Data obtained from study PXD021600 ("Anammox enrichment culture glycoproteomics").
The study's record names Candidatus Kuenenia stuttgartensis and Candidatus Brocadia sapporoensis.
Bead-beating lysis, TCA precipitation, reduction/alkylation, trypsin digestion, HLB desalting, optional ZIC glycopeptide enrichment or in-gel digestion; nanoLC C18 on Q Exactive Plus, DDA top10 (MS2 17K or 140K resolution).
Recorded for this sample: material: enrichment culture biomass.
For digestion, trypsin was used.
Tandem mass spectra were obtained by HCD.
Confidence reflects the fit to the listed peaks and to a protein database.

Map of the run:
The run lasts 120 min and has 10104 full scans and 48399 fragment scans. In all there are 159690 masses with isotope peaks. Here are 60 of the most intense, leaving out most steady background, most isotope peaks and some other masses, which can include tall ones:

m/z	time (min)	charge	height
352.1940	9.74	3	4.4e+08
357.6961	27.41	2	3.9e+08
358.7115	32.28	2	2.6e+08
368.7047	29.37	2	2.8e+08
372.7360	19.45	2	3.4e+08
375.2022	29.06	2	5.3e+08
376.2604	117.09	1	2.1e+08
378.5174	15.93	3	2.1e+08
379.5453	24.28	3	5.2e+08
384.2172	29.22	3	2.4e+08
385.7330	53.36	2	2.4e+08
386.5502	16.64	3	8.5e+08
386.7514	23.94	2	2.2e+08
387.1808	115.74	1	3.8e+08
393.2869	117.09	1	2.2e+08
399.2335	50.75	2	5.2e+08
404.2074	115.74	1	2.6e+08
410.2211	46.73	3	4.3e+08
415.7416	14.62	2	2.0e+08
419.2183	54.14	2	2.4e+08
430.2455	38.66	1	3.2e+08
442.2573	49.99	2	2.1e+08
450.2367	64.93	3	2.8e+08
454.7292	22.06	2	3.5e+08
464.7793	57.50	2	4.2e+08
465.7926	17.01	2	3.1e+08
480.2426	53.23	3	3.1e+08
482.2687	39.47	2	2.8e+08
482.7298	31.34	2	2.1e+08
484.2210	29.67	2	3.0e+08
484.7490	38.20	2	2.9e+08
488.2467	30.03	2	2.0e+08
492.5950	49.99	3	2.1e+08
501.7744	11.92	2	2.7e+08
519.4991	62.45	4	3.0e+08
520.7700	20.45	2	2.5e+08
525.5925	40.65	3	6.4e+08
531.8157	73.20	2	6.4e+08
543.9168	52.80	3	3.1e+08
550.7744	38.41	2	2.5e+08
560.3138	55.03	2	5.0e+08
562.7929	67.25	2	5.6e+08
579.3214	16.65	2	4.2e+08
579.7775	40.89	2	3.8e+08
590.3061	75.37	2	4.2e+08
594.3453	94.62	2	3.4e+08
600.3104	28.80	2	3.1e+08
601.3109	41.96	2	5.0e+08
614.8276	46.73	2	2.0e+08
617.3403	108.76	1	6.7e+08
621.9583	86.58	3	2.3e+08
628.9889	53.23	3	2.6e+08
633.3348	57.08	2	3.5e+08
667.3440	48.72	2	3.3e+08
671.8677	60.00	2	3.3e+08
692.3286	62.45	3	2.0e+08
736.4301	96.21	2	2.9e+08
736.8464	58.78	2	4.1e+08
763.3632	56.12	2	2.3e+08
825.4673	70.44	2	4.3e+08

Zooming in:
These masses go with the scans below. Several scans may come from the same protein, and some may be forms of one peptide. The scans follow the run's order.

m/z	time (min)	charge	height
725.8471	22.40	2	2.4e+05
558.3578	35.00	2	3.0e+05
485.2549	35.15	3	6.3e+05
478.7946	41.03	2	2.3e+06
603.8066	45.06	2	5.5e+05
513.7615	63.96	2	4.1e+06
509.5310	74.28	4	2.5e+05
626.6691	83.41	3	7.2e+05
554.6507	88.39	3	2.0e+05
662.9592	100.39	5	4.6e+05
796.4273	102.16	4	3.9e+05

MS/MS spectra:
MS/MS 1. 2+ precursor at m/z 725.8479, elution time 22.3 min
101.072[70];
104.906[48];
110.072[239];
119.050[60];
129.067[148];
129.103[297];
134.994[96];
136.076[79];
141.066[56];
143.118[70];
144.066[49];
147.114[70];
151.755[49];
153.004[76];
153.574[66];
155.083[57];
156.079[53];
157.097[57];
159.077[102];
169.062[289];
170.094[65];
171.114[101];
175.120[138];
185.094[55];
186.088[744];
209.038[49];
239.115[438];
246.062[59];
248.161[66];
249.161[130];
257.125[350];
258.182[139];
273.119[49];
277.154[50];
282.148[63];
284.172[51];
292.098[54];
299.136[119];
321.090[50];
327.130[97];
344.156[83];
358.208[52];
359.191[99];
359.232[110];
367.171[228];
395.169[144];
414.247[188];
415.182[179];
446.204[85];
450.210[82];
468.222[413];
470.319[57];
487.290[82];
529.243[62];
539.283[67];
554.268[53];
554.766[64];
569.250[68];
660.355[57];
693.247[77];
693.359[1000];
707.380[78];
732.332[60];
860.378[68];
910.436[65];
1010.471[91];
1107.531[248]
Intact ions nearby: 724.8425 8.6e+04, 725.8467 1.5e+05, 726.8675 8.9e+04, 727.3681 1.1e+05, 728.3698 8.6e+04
Assigned peaks: 693.359 (y6) | 186.088 (b2) | 239.115 (b3-H2O) | 257.125 (b3) | 129.103 (y1-H2O) | 169.062 (b2-NH3) | 1107.531 (y10) | 415.182 (int. PTTD) | 159.077 (int. AS) | 359.191 (y3-NH3) | 327.130 (b4-NH3) | 1010.471 (y9) | 446.204 (int. PGYQ) | 344.156 (b4) | 136.076 (Imm-Y) | 147.114 (y1) | 101.072 (Imm-Q) | 539.283 (y4) | 248.161 (y2) | 554.766 (y10 2+ isotope) | 157.097 (int. SP-CO) | 155.083 (int. PG) | 141.066 (int. AS-H2O) | 185.094 (int. SP) | 554.268 (y10 2+) | 358.208 (y3-H2O)
Rank 1: GQASPTTDPGYQTK (0.99)
From: 2-oxoacid:ferredoxin oxidoreductase subunit beta (KsCSTR_37370, Q1Q680, Kuenenia stuttgartiensis)

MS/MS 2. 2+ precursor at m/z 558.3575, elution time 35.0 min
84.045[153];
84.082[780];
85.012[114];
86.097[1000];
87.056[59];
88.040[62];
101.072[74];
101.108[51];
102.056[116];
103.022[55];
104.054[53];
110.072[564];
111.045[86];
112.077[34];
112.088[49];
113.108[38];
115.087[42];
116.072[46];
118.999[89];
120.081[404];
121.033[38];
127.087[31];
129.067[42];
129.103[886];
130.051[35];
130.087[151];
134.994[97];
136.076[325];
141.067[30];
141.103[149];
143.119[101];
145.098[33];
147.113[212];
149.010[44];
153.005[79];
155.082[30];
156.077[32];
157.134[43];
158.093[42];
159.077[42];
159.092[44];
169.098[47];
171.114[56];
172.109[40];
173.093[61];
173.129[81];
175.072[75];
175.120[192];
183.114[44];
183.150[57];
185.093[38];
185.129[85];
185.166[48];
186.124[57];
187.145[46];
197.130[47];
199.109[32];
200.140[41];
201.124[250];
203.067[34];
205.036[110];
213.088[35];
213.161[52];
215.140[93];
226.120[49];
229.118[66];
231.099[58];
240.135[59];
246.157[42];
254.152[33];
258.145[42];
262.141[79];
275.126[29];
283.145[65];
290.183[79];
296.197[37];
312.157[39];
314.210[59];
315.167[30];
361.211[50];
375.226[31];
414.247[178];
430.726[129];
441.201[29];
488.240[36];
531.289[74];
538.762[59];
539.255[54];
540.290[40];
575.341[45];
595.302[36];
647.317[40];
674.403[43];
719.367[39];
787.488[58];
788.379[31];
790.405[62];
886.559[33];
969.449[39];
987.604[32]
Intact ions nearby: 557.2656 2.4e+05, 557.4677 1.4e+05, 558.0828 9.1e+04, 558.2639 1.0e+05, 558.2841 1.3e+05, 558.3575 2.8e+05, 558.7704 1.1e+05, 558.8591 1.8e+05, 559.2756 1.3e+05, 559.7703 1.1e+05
Assigned peaks: 86.097 (Imm-L/I) | 129.103 (y1-H2O) | 84.082 (Imm-K-NH3) | 147.113 (y1) | 130.087 (y1-NH3) | 262.141 (y2) | 88.040 (Imm-D) | 787.488 (y7) | 101.108 (a1) | 361.211 (y3) | 575.341 (y5) | 674.403 (y6) | 886.559 (y8) | 987.604 (y9)
Rank 1: KTVIVTLVDK (0.99)
From: Uncharacterized protein (KSMBR1_3424, A0A2C9CJX5, Kuenenia stuttgartiensis)

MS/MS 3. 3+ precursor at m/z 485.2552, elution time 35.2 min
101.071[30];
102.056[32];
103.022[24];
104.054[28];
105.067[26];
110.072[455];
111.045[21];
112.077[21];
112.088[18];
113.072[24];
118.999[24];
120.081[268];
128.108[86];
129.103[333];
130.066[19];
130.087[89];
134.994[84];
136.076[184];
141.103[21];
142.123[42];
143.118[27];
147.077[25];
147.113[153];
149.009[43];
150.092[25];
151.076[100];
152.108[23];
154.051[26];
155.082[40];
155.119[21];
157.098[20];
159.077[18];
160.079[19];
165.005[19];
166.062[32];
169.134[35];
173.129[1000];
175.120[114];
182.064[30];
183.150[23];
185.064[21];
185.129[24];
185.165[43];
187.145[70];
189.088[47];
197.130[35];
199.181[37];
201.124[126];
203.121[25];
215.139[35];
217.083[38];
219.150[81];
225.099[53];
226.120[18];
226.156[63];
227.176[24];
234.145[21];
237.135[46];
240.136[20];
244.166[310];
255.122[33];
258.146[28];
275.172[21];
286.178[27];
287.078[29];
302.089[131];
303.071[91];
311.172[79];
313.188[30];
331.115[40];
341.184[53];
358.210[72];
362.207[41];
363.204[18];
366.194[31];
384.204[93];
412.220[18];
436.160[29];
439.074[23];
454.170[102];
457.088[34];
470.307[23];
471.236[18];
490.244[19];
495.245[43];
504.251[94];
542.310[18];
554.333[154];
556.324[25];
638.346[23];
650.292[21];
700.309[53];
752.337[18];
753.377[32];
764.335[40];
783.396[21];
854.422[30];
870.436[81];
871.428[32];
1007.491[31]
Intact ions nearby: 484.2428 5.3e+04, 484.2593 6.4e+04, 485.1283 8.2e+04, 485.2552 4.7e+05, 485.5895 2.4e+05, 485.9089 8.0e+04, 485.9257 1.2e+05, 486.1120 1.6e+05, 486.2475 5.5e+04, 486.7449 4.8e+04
Assigned peaks: 173.129 (a2) | 110.072 (Imm-H) | 129.103 (y1-H2O) | 244.166 (y2) | 120.081 (Imm-F) | 554.333 (y5) | 147.113 (y1) | 201.124 (b2) | 454.170 (int. HSND) | 504.251 (y9 2+) | 384.204 (int. FVH) | 130.087 (y1-NH3) | 870.436 (y8) | 311.172 (int. PVN) | 358.210 (y3) | 226.156 (y2-H2O) | 341.184 (y3-NH3) | 225.099 (int. HS) | 237.135 (int. VH) | 495.245 (y9-H2O 2+) | 197.130 (int. PV) | 169.134 (int. PV-CO) | 1007.491 (y9) | 783.396 (y7) | 471.236 (int. FVHS)
Rank 1: SIFVHSNDPVNPK (0.99)
From: Uncharacterized protein (KSMBR1_3424, A0A2C9CJX5, Kuenenia stuttgartiensis)

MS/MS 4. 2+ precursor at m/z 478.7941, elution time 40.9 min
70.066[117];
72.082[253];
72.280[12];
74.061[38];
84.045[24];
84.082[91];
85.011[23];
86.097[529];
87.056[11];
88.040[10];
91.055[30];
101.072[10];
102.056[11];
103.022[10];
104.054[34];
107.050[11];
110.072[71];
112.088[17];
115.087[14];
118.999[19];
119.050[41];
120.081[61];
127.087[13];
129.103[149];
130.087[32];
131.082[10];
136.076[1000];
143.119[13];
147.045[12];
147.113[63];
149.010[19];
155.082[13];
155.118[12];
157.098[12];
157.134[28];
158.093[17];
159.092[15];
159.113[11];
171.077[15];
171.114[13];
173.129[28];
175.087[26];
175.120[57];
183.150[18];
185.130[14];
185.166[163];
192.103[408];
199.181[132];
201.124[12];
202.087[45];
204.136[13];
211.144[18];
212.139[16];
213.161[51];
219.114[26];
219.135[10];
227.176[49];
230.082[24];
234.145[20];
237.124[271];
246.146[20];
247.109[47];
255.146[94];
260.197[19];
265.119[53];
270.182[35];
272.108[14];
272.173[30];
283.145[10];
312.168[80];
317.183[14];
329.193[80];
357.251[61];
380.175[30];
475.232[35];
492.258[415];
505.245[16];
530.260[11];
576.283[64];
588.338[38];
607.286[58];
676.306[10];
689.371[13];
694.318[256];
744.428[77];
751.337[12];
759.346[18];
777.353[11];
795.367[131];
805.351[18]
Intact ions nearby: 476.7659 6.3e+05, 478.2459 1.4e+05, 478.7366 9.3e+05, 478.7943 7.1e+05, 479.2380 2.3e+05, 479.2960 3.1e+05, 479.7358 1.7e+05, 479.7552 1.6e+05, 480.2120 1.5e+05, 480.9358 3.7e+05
Assigned peaks: 86.097 (Imm-L/I) | 72.082 (Imm-V) | 185.166 (a2) | 129.103 (y1-H2O) | 70.066 (Imm-P) | 84.082 (Imm-K-NH3) | 744.428 (y8) | 147.113 (y1) | 357.251 (y3) | 213.161 (b2) | 588.338 (y6) | 270.182 (b3) | 130.087 (y1-NH3) | 260.197 (y2)
Rank 1: VLGVSGSPIK (0.99)
From: NADPH-dependent FMN reductase-like domain-containing protein (kuste2444, Q1Q6J4, Kuenenia stuttgartiensis)

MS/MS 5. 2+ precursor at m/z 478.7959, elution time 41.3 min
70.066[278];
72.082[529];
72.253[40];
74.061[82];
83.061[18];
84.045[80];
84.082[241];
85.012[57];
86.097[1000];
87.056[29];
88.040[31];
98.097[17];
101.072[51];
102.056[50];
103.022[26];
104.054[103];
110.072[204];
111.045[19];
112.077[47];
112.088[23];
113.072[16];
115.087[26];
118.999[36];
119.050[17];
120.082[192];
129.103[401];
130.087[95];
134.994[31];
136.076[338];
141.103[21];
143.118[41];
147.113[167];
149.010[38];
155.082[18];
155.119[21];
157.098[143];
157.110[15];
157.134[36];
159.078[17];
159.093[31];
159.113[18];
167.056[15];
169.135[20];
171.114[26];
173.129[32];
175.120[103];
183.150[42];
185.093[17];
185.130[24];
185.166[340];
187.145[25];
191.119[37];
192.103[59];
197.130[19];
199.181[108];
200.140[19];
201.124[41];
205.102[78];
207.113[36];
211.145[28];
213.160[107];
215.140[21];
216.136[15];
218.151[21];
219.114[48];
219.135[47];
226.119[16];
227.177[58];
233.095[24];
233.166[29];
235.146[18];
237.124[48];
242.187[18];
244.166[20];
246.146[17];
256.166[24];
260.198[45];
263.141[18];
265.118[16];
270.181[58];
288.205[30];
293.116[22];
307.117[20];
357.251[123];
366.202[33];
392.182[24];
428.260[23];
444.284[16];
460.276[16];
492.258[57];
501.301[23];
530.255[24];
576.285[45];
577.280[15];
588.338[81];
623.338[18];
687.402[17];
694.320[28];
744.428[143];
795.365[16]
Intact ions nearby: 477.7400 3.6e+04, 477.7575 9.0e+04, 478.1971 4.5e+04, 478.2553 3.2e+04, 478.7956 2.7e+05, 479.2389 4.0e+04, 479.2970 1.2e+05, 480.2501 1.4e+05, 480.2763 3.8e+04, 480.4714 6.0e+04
The same precursor as scan 4 and at about the same time. Recurring here: that scan's b2, b3, y1, y2, y3, y6 and y8.
Assigned peaks: 86.097 (Imm-L/I) | 72.082 (Imm-V) | 129.103 (y1-H2O) | 185.166 (a2) | 70.066 (Imm-P) | 84.082 (Imm-K-NH3) | 147.113 (y1) | 744.428 (y8) | 157.098 (int. GV) | 357.251 (y3) | 213.160 (b2) | 130.087 (y1-NH3) | 588.338 (y6) | 270.181 (b3) | 260.198 (y2) | 183.150 (int. PI-CO) | 143.118 (int. LG-CO) | 211.145 (int. PI) | 171.114 (int. LG) | 501.301 (y5) | 242.187 (a3) | 687.402 (y7) | 185.093 (int. SP) | 444.284 (y4)
Rank 1: VLGVSGSPIK (0.99)
From: NADPH-dependent FMN reductase-like domain-containing protein (kuste2444, Q1Q6J4, Kuenenia stuttgartiensis)

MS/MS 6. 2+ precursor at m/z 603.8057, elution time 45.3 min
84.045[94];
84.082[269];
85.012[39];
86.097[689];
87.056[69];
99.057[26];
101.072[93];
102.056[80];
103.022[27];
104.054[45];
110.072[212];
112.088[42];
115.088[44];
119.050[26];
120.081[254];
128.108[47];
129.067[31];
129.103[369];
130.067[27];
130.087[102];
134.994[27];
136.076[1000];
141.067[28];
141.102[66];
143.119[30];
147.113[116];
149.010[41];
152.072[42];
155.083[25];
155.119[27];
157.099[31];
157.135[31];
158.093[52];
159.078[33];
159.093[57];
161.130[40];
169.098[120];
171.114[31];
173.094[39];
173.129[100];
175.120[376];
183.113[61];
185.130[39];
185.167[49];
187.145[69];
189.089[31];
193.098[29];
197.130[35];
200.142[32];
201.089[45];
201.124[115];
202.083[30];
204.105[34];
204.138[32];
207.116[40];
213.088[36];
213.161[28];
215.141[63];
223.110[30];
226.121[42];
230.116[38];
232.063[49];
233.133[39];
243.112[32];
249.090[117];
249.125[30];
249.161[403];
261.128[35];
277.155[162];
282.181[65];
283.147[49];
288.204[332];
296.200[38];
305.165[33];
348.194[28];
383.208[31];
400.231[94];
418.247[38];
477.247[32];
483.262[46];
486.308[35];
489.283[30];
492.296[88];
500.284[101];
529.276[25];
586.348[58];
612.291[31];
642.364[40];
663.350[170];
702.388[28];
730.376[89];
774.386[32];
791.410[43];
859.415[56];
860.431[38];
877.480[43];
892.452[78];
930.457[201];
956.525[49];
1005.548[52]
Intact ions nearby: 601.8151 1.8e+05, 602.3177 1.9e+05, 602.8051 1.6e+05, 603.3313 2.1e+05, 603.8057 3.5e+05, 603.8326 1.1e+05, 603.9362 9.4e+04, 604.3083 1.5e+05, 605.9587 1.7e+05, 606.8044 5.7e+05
Assigned peaks: 136.076 (Imm-Y) | 86.097 (Imm-L/I) | 249.161 (a2) | 175.120 (y1) | 288.204 (y2) | 930.457 (y8) | 277.155 (b2) | 500.284 (y4) | 84.045 (Imm-E-H2O) | 730.376 (y6) | 102.056 (Imm-E) | 859.415 (y7) | 158.093 (y1-NH3) | 483.262 (y4-NH3) | 201.089 (int. AE) | 112.088 (Imm-R-NH3) | 185.130 (int. LA) | 173.094 (int. AE-CO) | 213.088 (int. PD) | 157.135 (int. LA-CO) | 348.194 (b3)
Rank 1: YLAETEPDLR (0.99)
From: NADH-quinone oxidoreductase subunit J (nuoJ, Q1Q772, Kuenenia stuttgartiensis)

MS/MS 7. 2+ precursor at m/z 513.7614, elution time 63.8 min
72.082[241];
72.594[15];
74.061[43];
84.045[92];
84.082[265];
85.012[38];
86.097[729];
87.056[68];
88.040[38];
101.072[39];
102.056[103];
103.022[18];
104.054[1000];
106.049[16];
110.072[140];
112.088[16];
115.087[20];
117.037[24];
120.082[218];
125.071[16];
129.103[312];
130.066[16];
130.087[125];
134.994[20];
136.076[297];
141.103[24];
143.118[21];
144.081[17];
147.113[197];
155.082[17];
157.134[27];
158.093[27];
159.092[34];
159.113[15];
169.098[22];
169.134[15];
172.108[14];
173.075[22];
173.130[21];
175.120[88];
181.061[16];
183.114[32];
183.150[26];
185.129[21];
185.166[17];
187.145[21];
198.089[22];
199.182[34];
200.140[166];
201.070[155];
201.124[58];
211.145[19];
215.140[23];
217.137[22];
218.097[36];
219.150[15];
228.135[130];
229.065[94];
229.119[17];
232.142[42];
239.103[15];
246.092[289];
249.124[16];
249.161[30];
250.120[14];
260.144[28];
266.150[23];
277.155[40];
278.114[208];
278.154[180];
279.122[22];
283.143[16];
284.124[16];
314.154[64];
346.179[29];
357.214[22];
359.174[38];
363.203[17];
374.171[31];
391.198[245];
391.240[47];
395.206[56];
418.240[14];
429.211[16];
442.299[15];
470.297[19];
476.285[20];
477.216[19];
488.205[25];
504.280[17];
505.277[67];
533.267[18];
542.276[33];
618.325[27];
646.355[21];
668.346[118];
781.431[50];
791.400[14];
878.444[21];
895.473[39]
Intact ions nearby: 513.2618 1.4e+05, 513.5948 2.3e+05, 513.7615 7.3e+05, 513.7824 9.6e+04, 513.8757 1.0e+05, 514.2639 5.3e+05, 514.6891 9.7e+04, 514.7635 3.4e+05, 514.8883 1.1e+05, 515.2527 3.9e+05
Assigned peaks: 104.054 (Imm-M) | 86.097 (Imm-L/I) | 129.103 (y1-H2O) | 136.076 (Imm-Y) | 246.092 (b2) | 84.082 (Imm-K-NH3) | 391.198 (int. NIY) | 278.114 (int. YN) | 147.113 (y1) | 278.154 (y2) | 200.140 (int. NI-CO) | 228.135 (int. NI) | 130.087 (y1-NH3) | 668.346 (y5) | 229.065 (b2-NH3) | 87.056 (Imm-N) | 505.277 (y4) | 781.431 (y6) | 391.240 (y3) | 277.155 (int. IY) | 895.473 (y7) | 359.174 (b3) | 218.097 (a2) | 249.161 (int. IY-CO) | 260.144 (y2-H2O) | 878.444 (y7-NH3) | 504.280 (int. IYNI) | 250.120 (int. YN-CO)
Rank 1: MNIYNIMK (0.99)
From: Putative NADH dehydrogenase/NAD(P)H nitroreductase (KsCSTR_22390, Q1Q3C3, Kuenenia stuttgartiensis)
Looks chimeric with: KLDIPGENEFYGR/3 at m/z 513.26, with 175.120 (y1) | 232.142 (y2) | 357.214 (b3) | 395.206 (y3) | 470.297 (b4) | 542.276 (y4)

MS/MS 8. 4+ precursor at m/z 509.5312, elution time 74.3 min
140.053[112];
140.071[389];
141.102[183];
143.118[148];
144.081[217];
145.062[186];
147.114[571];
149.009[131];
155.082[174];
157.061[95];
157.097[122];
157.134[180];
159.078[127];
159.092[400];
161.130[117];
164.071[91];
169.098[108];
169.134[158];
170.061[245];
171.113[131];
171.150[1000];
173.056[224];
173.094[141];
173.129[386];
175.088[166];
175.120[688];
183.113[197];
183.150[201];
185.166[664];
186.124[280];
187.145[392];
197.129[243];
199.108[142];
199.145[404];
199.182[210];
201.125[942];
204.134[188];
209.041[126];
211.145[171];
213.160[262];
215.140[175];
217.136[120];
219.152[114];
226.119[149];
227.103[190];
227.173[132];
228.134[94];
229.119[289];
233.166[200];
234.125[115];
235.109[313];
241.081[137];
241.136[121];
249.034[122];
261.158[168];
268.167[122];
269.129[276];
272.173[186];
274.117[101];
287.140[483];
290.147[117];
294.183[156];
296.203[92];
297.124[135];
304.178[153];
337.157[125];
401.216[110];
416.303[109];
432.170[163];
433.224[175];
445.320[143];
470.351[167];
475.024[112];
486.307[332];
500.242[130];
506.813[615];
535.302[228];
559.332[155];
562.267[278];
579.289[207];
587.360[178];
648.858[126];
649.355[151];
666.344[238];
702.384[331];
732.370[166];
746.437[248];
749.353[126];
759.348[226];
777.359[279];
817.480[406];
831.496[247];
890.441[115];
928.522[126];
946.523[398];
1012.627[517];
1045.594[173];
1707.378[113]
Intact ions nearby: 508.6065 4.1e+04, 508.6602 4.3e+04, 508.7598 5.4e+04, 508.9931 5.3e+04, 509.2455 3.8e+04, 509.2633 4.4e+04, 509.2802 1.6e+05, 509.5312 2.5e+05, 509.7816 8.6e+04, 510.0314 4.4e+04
Assigned peaks: 147.114 (y1) | 817.480 (y8) | 946.523 (y9) | 777.359 (b6) | 562.267 (b4) | 746.437 (y7) | 759.348 (b6-H2O) | 144.081 (b2-NH3 2+) | 433.224 (b3) | 1045.594 (y10) | 304.178 (b2) | 445.320 (y4) | 928.522 (y9-H2O) | 337.157 (b5-NH3 2+) | 890.441 (b7)
Rank 1: RFEEQSLVVEAATELGKK at M+1 (0.99)
From: NADPH-dependent FMN reductase-like domain-containing protein (kuste2444, Q1Q6J4, Kuenenia stuttgartiensis)

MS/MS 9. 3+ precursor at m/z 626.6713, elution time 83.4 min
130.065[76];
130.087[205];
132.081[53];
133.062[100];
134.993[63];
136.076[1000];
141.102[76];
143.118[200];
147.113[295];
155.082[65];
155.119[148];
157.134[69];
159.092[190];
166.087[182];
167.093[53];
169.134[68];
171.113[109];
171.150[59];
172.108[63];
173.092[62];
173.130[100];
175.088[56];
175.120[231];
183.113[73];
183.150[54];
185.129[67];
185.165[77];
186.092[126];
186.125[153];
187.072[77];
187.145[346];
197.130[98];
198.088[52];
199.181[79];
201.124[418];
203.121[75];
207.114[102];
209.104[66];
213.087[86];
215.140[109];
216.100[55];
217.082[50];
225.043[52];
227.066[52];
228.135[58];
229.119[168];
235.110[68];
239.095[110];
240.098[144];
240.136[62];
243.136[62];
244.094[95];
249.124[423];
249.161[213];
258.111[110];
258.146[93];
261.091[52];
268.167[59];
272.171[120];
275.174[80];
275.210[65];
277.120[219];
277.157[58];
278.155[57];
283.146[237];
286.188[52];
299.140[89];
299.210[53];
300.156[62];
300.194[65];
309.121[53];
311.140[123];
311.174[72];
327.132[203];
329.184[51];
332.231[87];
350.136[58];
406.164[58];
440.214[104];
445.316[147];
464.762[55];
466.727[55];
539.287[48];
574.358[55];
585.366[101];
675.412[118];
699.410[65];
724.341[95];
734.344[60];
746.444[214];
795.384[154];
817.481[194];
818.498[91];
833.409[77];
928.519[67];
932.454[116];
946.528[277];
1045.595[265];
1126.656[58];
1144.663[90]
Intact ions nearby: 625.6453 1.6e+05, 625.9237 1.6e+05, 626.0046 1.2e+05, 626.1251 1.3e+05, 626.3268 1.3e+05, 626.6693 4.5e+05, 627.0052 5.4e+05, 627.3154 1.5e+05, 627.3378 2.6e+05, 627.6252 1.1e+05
Assigned peaks: 249.124 (a2) | 147.113 (y1) | 946.528 (y9) | 1045.595 (y10) | 277.120 (b2) | 746.444 (y7) | 130.087 (y1-NH3) | 817.481 (y8) | 445.316 (y4) | 675.412 (y6) | 1144.663 (y11) | 332.231 (y3) | 833.409 (b7) | 311.174 (int. QSL-H2O) | 928.519 (y9-H2O) | 275.210 (y2) | 300.194 (int. SLV) | 300.156 (int. VEA) | 734.344 (b6) | 406.164 (b3) | 1126.656 (y11-H2O) | 574.358 (y5) | 464.762 (y9-H2O 2+) | 299.210 (int. LGK) | 329.184 (int. QSL)
Rank 1: FEEQSLVVEAATELGKK (0.99)
From: NADPH-dependent FMN reductase-like domain-containing protein (kuste2444, Q1Q6J4, Kuenenia stuttgartiensis)

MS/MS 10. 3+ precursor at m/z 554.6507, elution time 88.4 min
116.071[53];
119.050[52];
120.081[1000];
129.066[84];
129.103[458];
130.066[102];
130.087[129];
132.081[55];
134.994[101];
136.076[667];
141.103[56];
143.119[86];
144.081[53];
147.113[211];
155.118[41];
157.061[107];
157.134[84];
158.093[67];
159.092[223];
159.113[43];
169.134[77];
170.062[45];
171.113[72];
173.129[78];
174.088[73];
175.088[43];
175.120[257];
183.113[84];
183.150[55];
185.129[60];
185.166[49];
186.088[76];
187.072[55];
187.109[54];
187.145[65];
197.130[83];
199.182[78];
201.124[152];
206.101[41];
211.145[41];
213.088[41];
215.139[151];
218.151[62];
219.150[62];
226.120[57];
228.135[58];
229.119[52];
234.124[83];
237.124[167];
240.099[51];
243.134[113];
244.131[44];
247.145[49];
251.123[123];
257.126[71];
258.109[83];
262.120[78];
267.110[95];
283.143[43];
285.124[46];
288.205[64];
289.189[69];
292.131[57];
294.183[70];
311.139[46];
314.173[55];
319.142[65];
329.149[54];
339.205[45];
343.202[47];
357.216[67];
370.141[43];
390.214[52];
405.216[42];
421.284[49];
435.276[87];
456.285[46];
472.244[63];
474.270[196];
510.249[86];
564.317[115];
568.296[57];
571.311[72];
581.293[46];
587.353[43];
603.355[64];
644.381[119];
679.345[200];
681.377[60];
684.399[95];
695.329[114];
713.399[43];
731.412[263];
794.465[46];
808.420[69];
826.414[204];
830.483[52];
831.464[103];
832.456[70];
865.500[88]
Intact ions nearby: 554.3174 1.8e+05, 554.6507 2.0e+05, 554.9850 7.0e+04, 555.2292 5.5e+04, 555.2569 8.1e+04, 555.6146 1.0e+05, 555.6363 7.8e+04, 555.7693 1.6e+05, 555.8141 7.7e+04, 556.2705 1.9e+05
Assigned peaks: 120.081 (Imm-F) | 129.103 (y1-H2O) | 731.412 (y8) | 147.113 (y1) | 474.270 (y5) | 201.124 (a2) | 130.087 (y1-NH3) | 644.381 (y7) | 831.464 (b7) | 684.399 (b6) | 571.311 (b5) | 257.126 (int. GQA) | 294.183 (y6 2+) | 289.189 (y3) | 357.216 (b3) | 472.244 (b4) | 218.151 (y2) | 228.135 (int. GIG) | 226.120 (int. VSG-H2O) | 314.173 (y7-NH3 2+) | 830.483 (y9) | 229.119 (b2) | 343.202 (int. KDV) | 456.285 (int. LKDV) | 339.205 (b3-H2O) | 244.131 (int. VSG) | 587.353 (y6) | 713.399 (y8-H2O)
Rank 1: DLKDVLFVSGIGQAAK at M+1 (0.99)
From: 2-oxoacid:ferredoxin oxidoreductase subunit beta (KsCSTR_37370, Q1Q680, Kuenenia stuttgartiensis)

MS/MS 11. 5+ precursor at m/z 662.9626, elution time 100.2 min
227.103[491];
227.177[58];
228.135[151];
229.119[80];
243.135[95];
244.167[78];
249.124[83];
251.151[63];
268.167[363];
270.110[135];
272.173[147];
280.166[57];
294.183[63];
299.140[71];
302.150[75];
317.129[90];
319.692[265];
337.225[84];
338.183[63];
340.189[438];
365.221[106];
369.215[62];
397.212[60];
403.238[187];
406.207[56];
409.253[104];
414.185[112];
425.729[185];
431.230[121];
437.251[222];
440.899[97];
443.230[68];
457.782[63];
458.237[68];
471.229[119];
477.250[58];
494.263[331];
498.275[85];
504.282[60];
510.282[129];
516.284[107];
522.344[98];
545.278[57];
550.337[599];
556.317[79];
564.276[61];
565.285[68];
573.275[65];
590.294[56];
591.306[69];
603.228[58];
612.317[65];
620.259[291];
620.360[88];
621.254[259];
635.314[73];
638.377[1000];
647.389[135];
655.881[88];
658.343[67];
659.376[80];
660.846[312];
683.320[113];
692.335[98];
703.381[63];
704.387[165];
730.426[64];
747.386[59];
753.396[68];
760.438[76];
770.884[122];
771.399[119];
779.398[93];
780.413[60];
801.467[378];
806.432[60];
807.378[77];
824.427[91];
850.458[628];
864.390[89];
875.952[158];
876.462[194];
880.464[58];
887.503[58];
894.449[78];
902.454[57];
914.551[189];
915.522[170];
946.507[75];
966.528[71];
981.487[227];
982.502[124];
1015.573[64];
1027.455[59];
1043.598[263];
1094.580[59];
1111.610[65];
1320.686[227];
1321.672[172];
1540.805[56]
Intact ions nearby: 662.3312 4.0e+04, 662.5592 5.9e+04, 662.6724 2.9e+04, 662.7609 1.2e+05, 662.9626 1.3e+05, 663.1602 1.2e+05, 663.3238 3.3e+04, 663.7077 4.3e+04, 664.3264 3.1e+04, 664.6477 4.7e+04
Assigned peaks: 638.377 (y5) | 850.458 (y7) | 550.337 (b5) | 340.189 (int. IEP) | 801.467 (b8) | 268.167 (int. PGI) | 494.263 (int. PPGIE) | 660.846 (y11 2+) | 319.692 (y5 2+) | 1043.598 (b10) | 1320.686 (y11) | 981.487 (y8) | 437.251 (b4) | 876.462 (y15 2+ isotope) | 914.551 (b9) | 425.729 (y7 2+) | 875.952 (y15 2+) | 647.389 (b6) | 770.884 (y13 2+) | 431.230 (int. PLGY) | 471.229 (int. PEIM) | 516.284 (int. PVAFT) | 365.221 (int. LPPG) | 522.344 (a5) | 440.899 (y11 3+) | 655.881 (b13 2+) | 620.360 (b12 2+) | 753.396 (y6) | 612.317 (y10 2+) | 457.782 (b9 2+) | 369.215 (int. TPLG) | 397.212 (int. PGIE) | 1094.580 (y9)
Rank 1: SVLHLPPGIEPVAFTPLGYPEIMPDPTHRK at M+2 (0.99)
From: Putative NADH dehydrogenase/NAD(P)H nitroreductase (KsCSTR_22390, Q1Q3C3, Kuenenia stuttgartiensis)

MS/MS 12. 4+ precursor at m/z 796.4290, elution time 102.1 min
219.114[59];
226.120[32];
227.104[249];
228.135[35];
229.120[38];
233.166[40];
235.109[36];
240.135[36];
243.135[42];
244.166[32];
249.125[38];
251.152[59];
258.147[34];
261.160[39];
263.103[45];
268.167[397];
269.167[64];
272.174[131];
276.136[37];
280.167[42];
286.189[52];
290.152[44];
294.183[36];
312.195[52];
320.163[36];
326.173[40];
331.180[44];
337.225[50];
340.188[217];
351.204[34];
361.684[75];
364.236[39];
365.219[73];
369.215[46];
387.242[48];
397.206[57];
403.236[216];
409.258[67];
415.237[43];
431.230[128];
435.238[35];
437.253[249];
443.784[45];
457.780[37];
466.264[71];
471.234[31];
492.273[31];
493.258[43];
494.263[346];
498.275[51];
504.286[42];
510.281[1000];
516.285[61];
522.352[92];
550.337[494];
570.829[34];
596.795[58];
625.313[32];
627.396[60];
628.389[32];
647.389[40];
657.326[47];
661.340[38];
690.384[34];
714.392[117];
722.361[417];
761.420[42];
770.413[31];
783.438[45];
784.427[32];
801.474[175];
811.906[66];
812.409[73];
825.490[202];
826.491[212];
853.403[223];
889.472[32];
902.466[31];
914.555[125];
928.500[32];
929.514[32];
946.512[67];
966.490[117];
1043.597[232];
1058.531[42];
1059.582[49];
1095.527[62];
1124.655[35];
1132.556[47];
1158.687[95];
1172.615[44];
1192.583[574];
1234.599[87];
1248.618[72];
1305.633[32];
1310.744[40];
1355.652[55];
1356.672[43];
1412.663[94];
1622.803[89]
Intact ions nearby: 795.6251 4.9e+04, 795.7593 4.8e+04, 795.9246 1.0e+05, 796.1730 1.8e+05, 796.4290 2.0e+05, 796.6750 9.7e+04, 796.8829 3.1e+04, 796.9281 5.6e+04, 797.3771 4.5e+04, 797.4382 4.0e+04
Assigned peaks: 510.281 (y4) | 1192.583 (y10) | 550.337 (b5) | 722.361 (y6) | 268.167 (int. PGI) | 494.263 (int. PPGIE) | 227.104 (int. EP) | 437.253 (b4) | 1043.597 (b10) | 853.403 (y7) | 340.188 (int. IEP) | 801.474 (b8) | 431.230 (int. PLGY) | 914.555 (b9) | 966.490 (y8) | 1412.663 (y12) | 1622.803 (y14) | 361.684 (y6 2+) | 812.409 (y14 2+ isotope) | 365.219 (int. LPPG) | 409.258 (a4) | 811.906 (y14 2+) | 1095.527 (y9) | 516.285 (int. PVAFT) | 251.152 (int. LH) | 219.114 (int. AF) | 596.795 (y10 2+) | 1355.652 (y11) | 312.195 (int. TPL) | 657.326 (int. PLGYPE) | 369.215 (int. TPLG) | 415.237 (int. PVAF) | 493.258 (y4-NH3) | 243.135 (int. IE) | 1310.744 (b13) | 326.173 (int. EPV) | 647.389 (b6) | 364.236 (int. LHL) | 249.125 (int. FT) | 457.780 (b9 2+) | 320.163 (int. AFT) | 294.183 (int. TPL-H2O) | 570.829 (b11 2+) | 625.313 (y5) | 492.273 (y4-H2O)
Rank 1: SVLHLPPGIEPVAFTPLGYPEIMPDPTHR at M+2 (0.99)
From: Putative NADH dehydrogenase/NAD(P)H nitroreductase (KsCSTR_22390, Q1Q3C3, Kuenenia stuttgartiensis)

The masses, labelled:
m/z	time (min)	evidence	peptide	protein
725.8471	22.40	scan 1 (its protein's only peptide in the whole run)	GQASPTTDPGYQTK	2-oxoacid:ferredoxin oxidoreductase subunit beta (Q1Q680) (rests on one peptide)
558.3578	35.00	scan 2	KTVIVTLVDK	Uncharacterized protein (A0A2C9CJX5)
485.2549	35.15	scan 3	SIFVHSNDPVNPK	Uncharacterized protein (A0A2C9CJX5)
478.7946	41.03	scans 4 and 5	VLGVSGSPIK	NADPH-dependent FMN reductase-like domain-containing protein (Q1Q6J4)
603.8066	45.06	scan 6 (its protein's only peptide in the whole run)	YLAETEPDLR	nuoJ (rests on one peptide)
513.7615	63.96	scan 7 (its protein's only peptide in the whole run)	MNIYNIMK	Putative NADH dehydrogenase/NAD(P)H nitroreductase (Q1Q3C3) (rests on one peptide)
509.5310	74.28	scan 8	RFEEQSLVVEAATELGKK at M+1	NADPH-dependent FMN reductase-like domain-containing protein (Q1Q6J4)
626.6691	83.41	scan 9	FEEQSLVVEAATELGKK	NADPH-dependent FMN reductase-like domain-containing protein (Q1Q6J4)
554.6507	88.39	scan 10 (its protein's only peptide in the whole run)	DLKDVLFVSGIGQAAK at M+1	2-oxoacid:ferredoxin oxidoreductase subunit beta (Q1Q680) (rests on one peptide)
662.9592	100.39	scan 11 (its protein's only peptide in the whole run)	SVLHLPPGIEPVAFTPLGYPEIMPDPTHRK at M+2	Putative NADH dehydrogenase/NAD(P)H nitroreductase (Q1Q3C3) (rests on one peptide)
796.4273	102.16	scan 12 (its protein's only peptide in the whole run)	SVLHLPPGIEPVAFTPLGYPEIMPDPTHR at M+2	Putative NADH dehydrogenase/NAD(P)H nitroreductase (Q1Q3C3) (rests on one peptide)

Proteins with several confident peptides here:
- Scans 1 and 10: 2 peptides of 2-oxoacid:ferredoxin oxidoreductase subunit beta (KsCSTR_37370, Q1Q680, Kuenenia stuttgartiensis). These scans cover residues 38-53 and 128-141 of its 287 residues.
- Scans 2 and 3: 2 peptides of Uncharacterized protein (KSMBR1_3424, A0A2C9CJX5, Kuenenia stuttgartiensis). These scans cover residues 122-134 and 266-275 of its 342 residues.
- Scans 4, 5, 8 and 9: 3 peptides of NADPH-dependent FMN reductase-like domain-containing protein (kuste2444, Q1Q6J4, Kuenenia stuttgartiensis). These scans cover residues 3-12 and 192-209 of its 217 residues.
- Scans 7, 11 and 12: 3 peptides of Putative NADH dehydrogenase/NAD(P)H nitroreductase (KsCSTR_22390, Q1Q3C3, Kuenenia stuttgartiensis). These scans cover residues 1-8 and 129-158 of its 167 residues.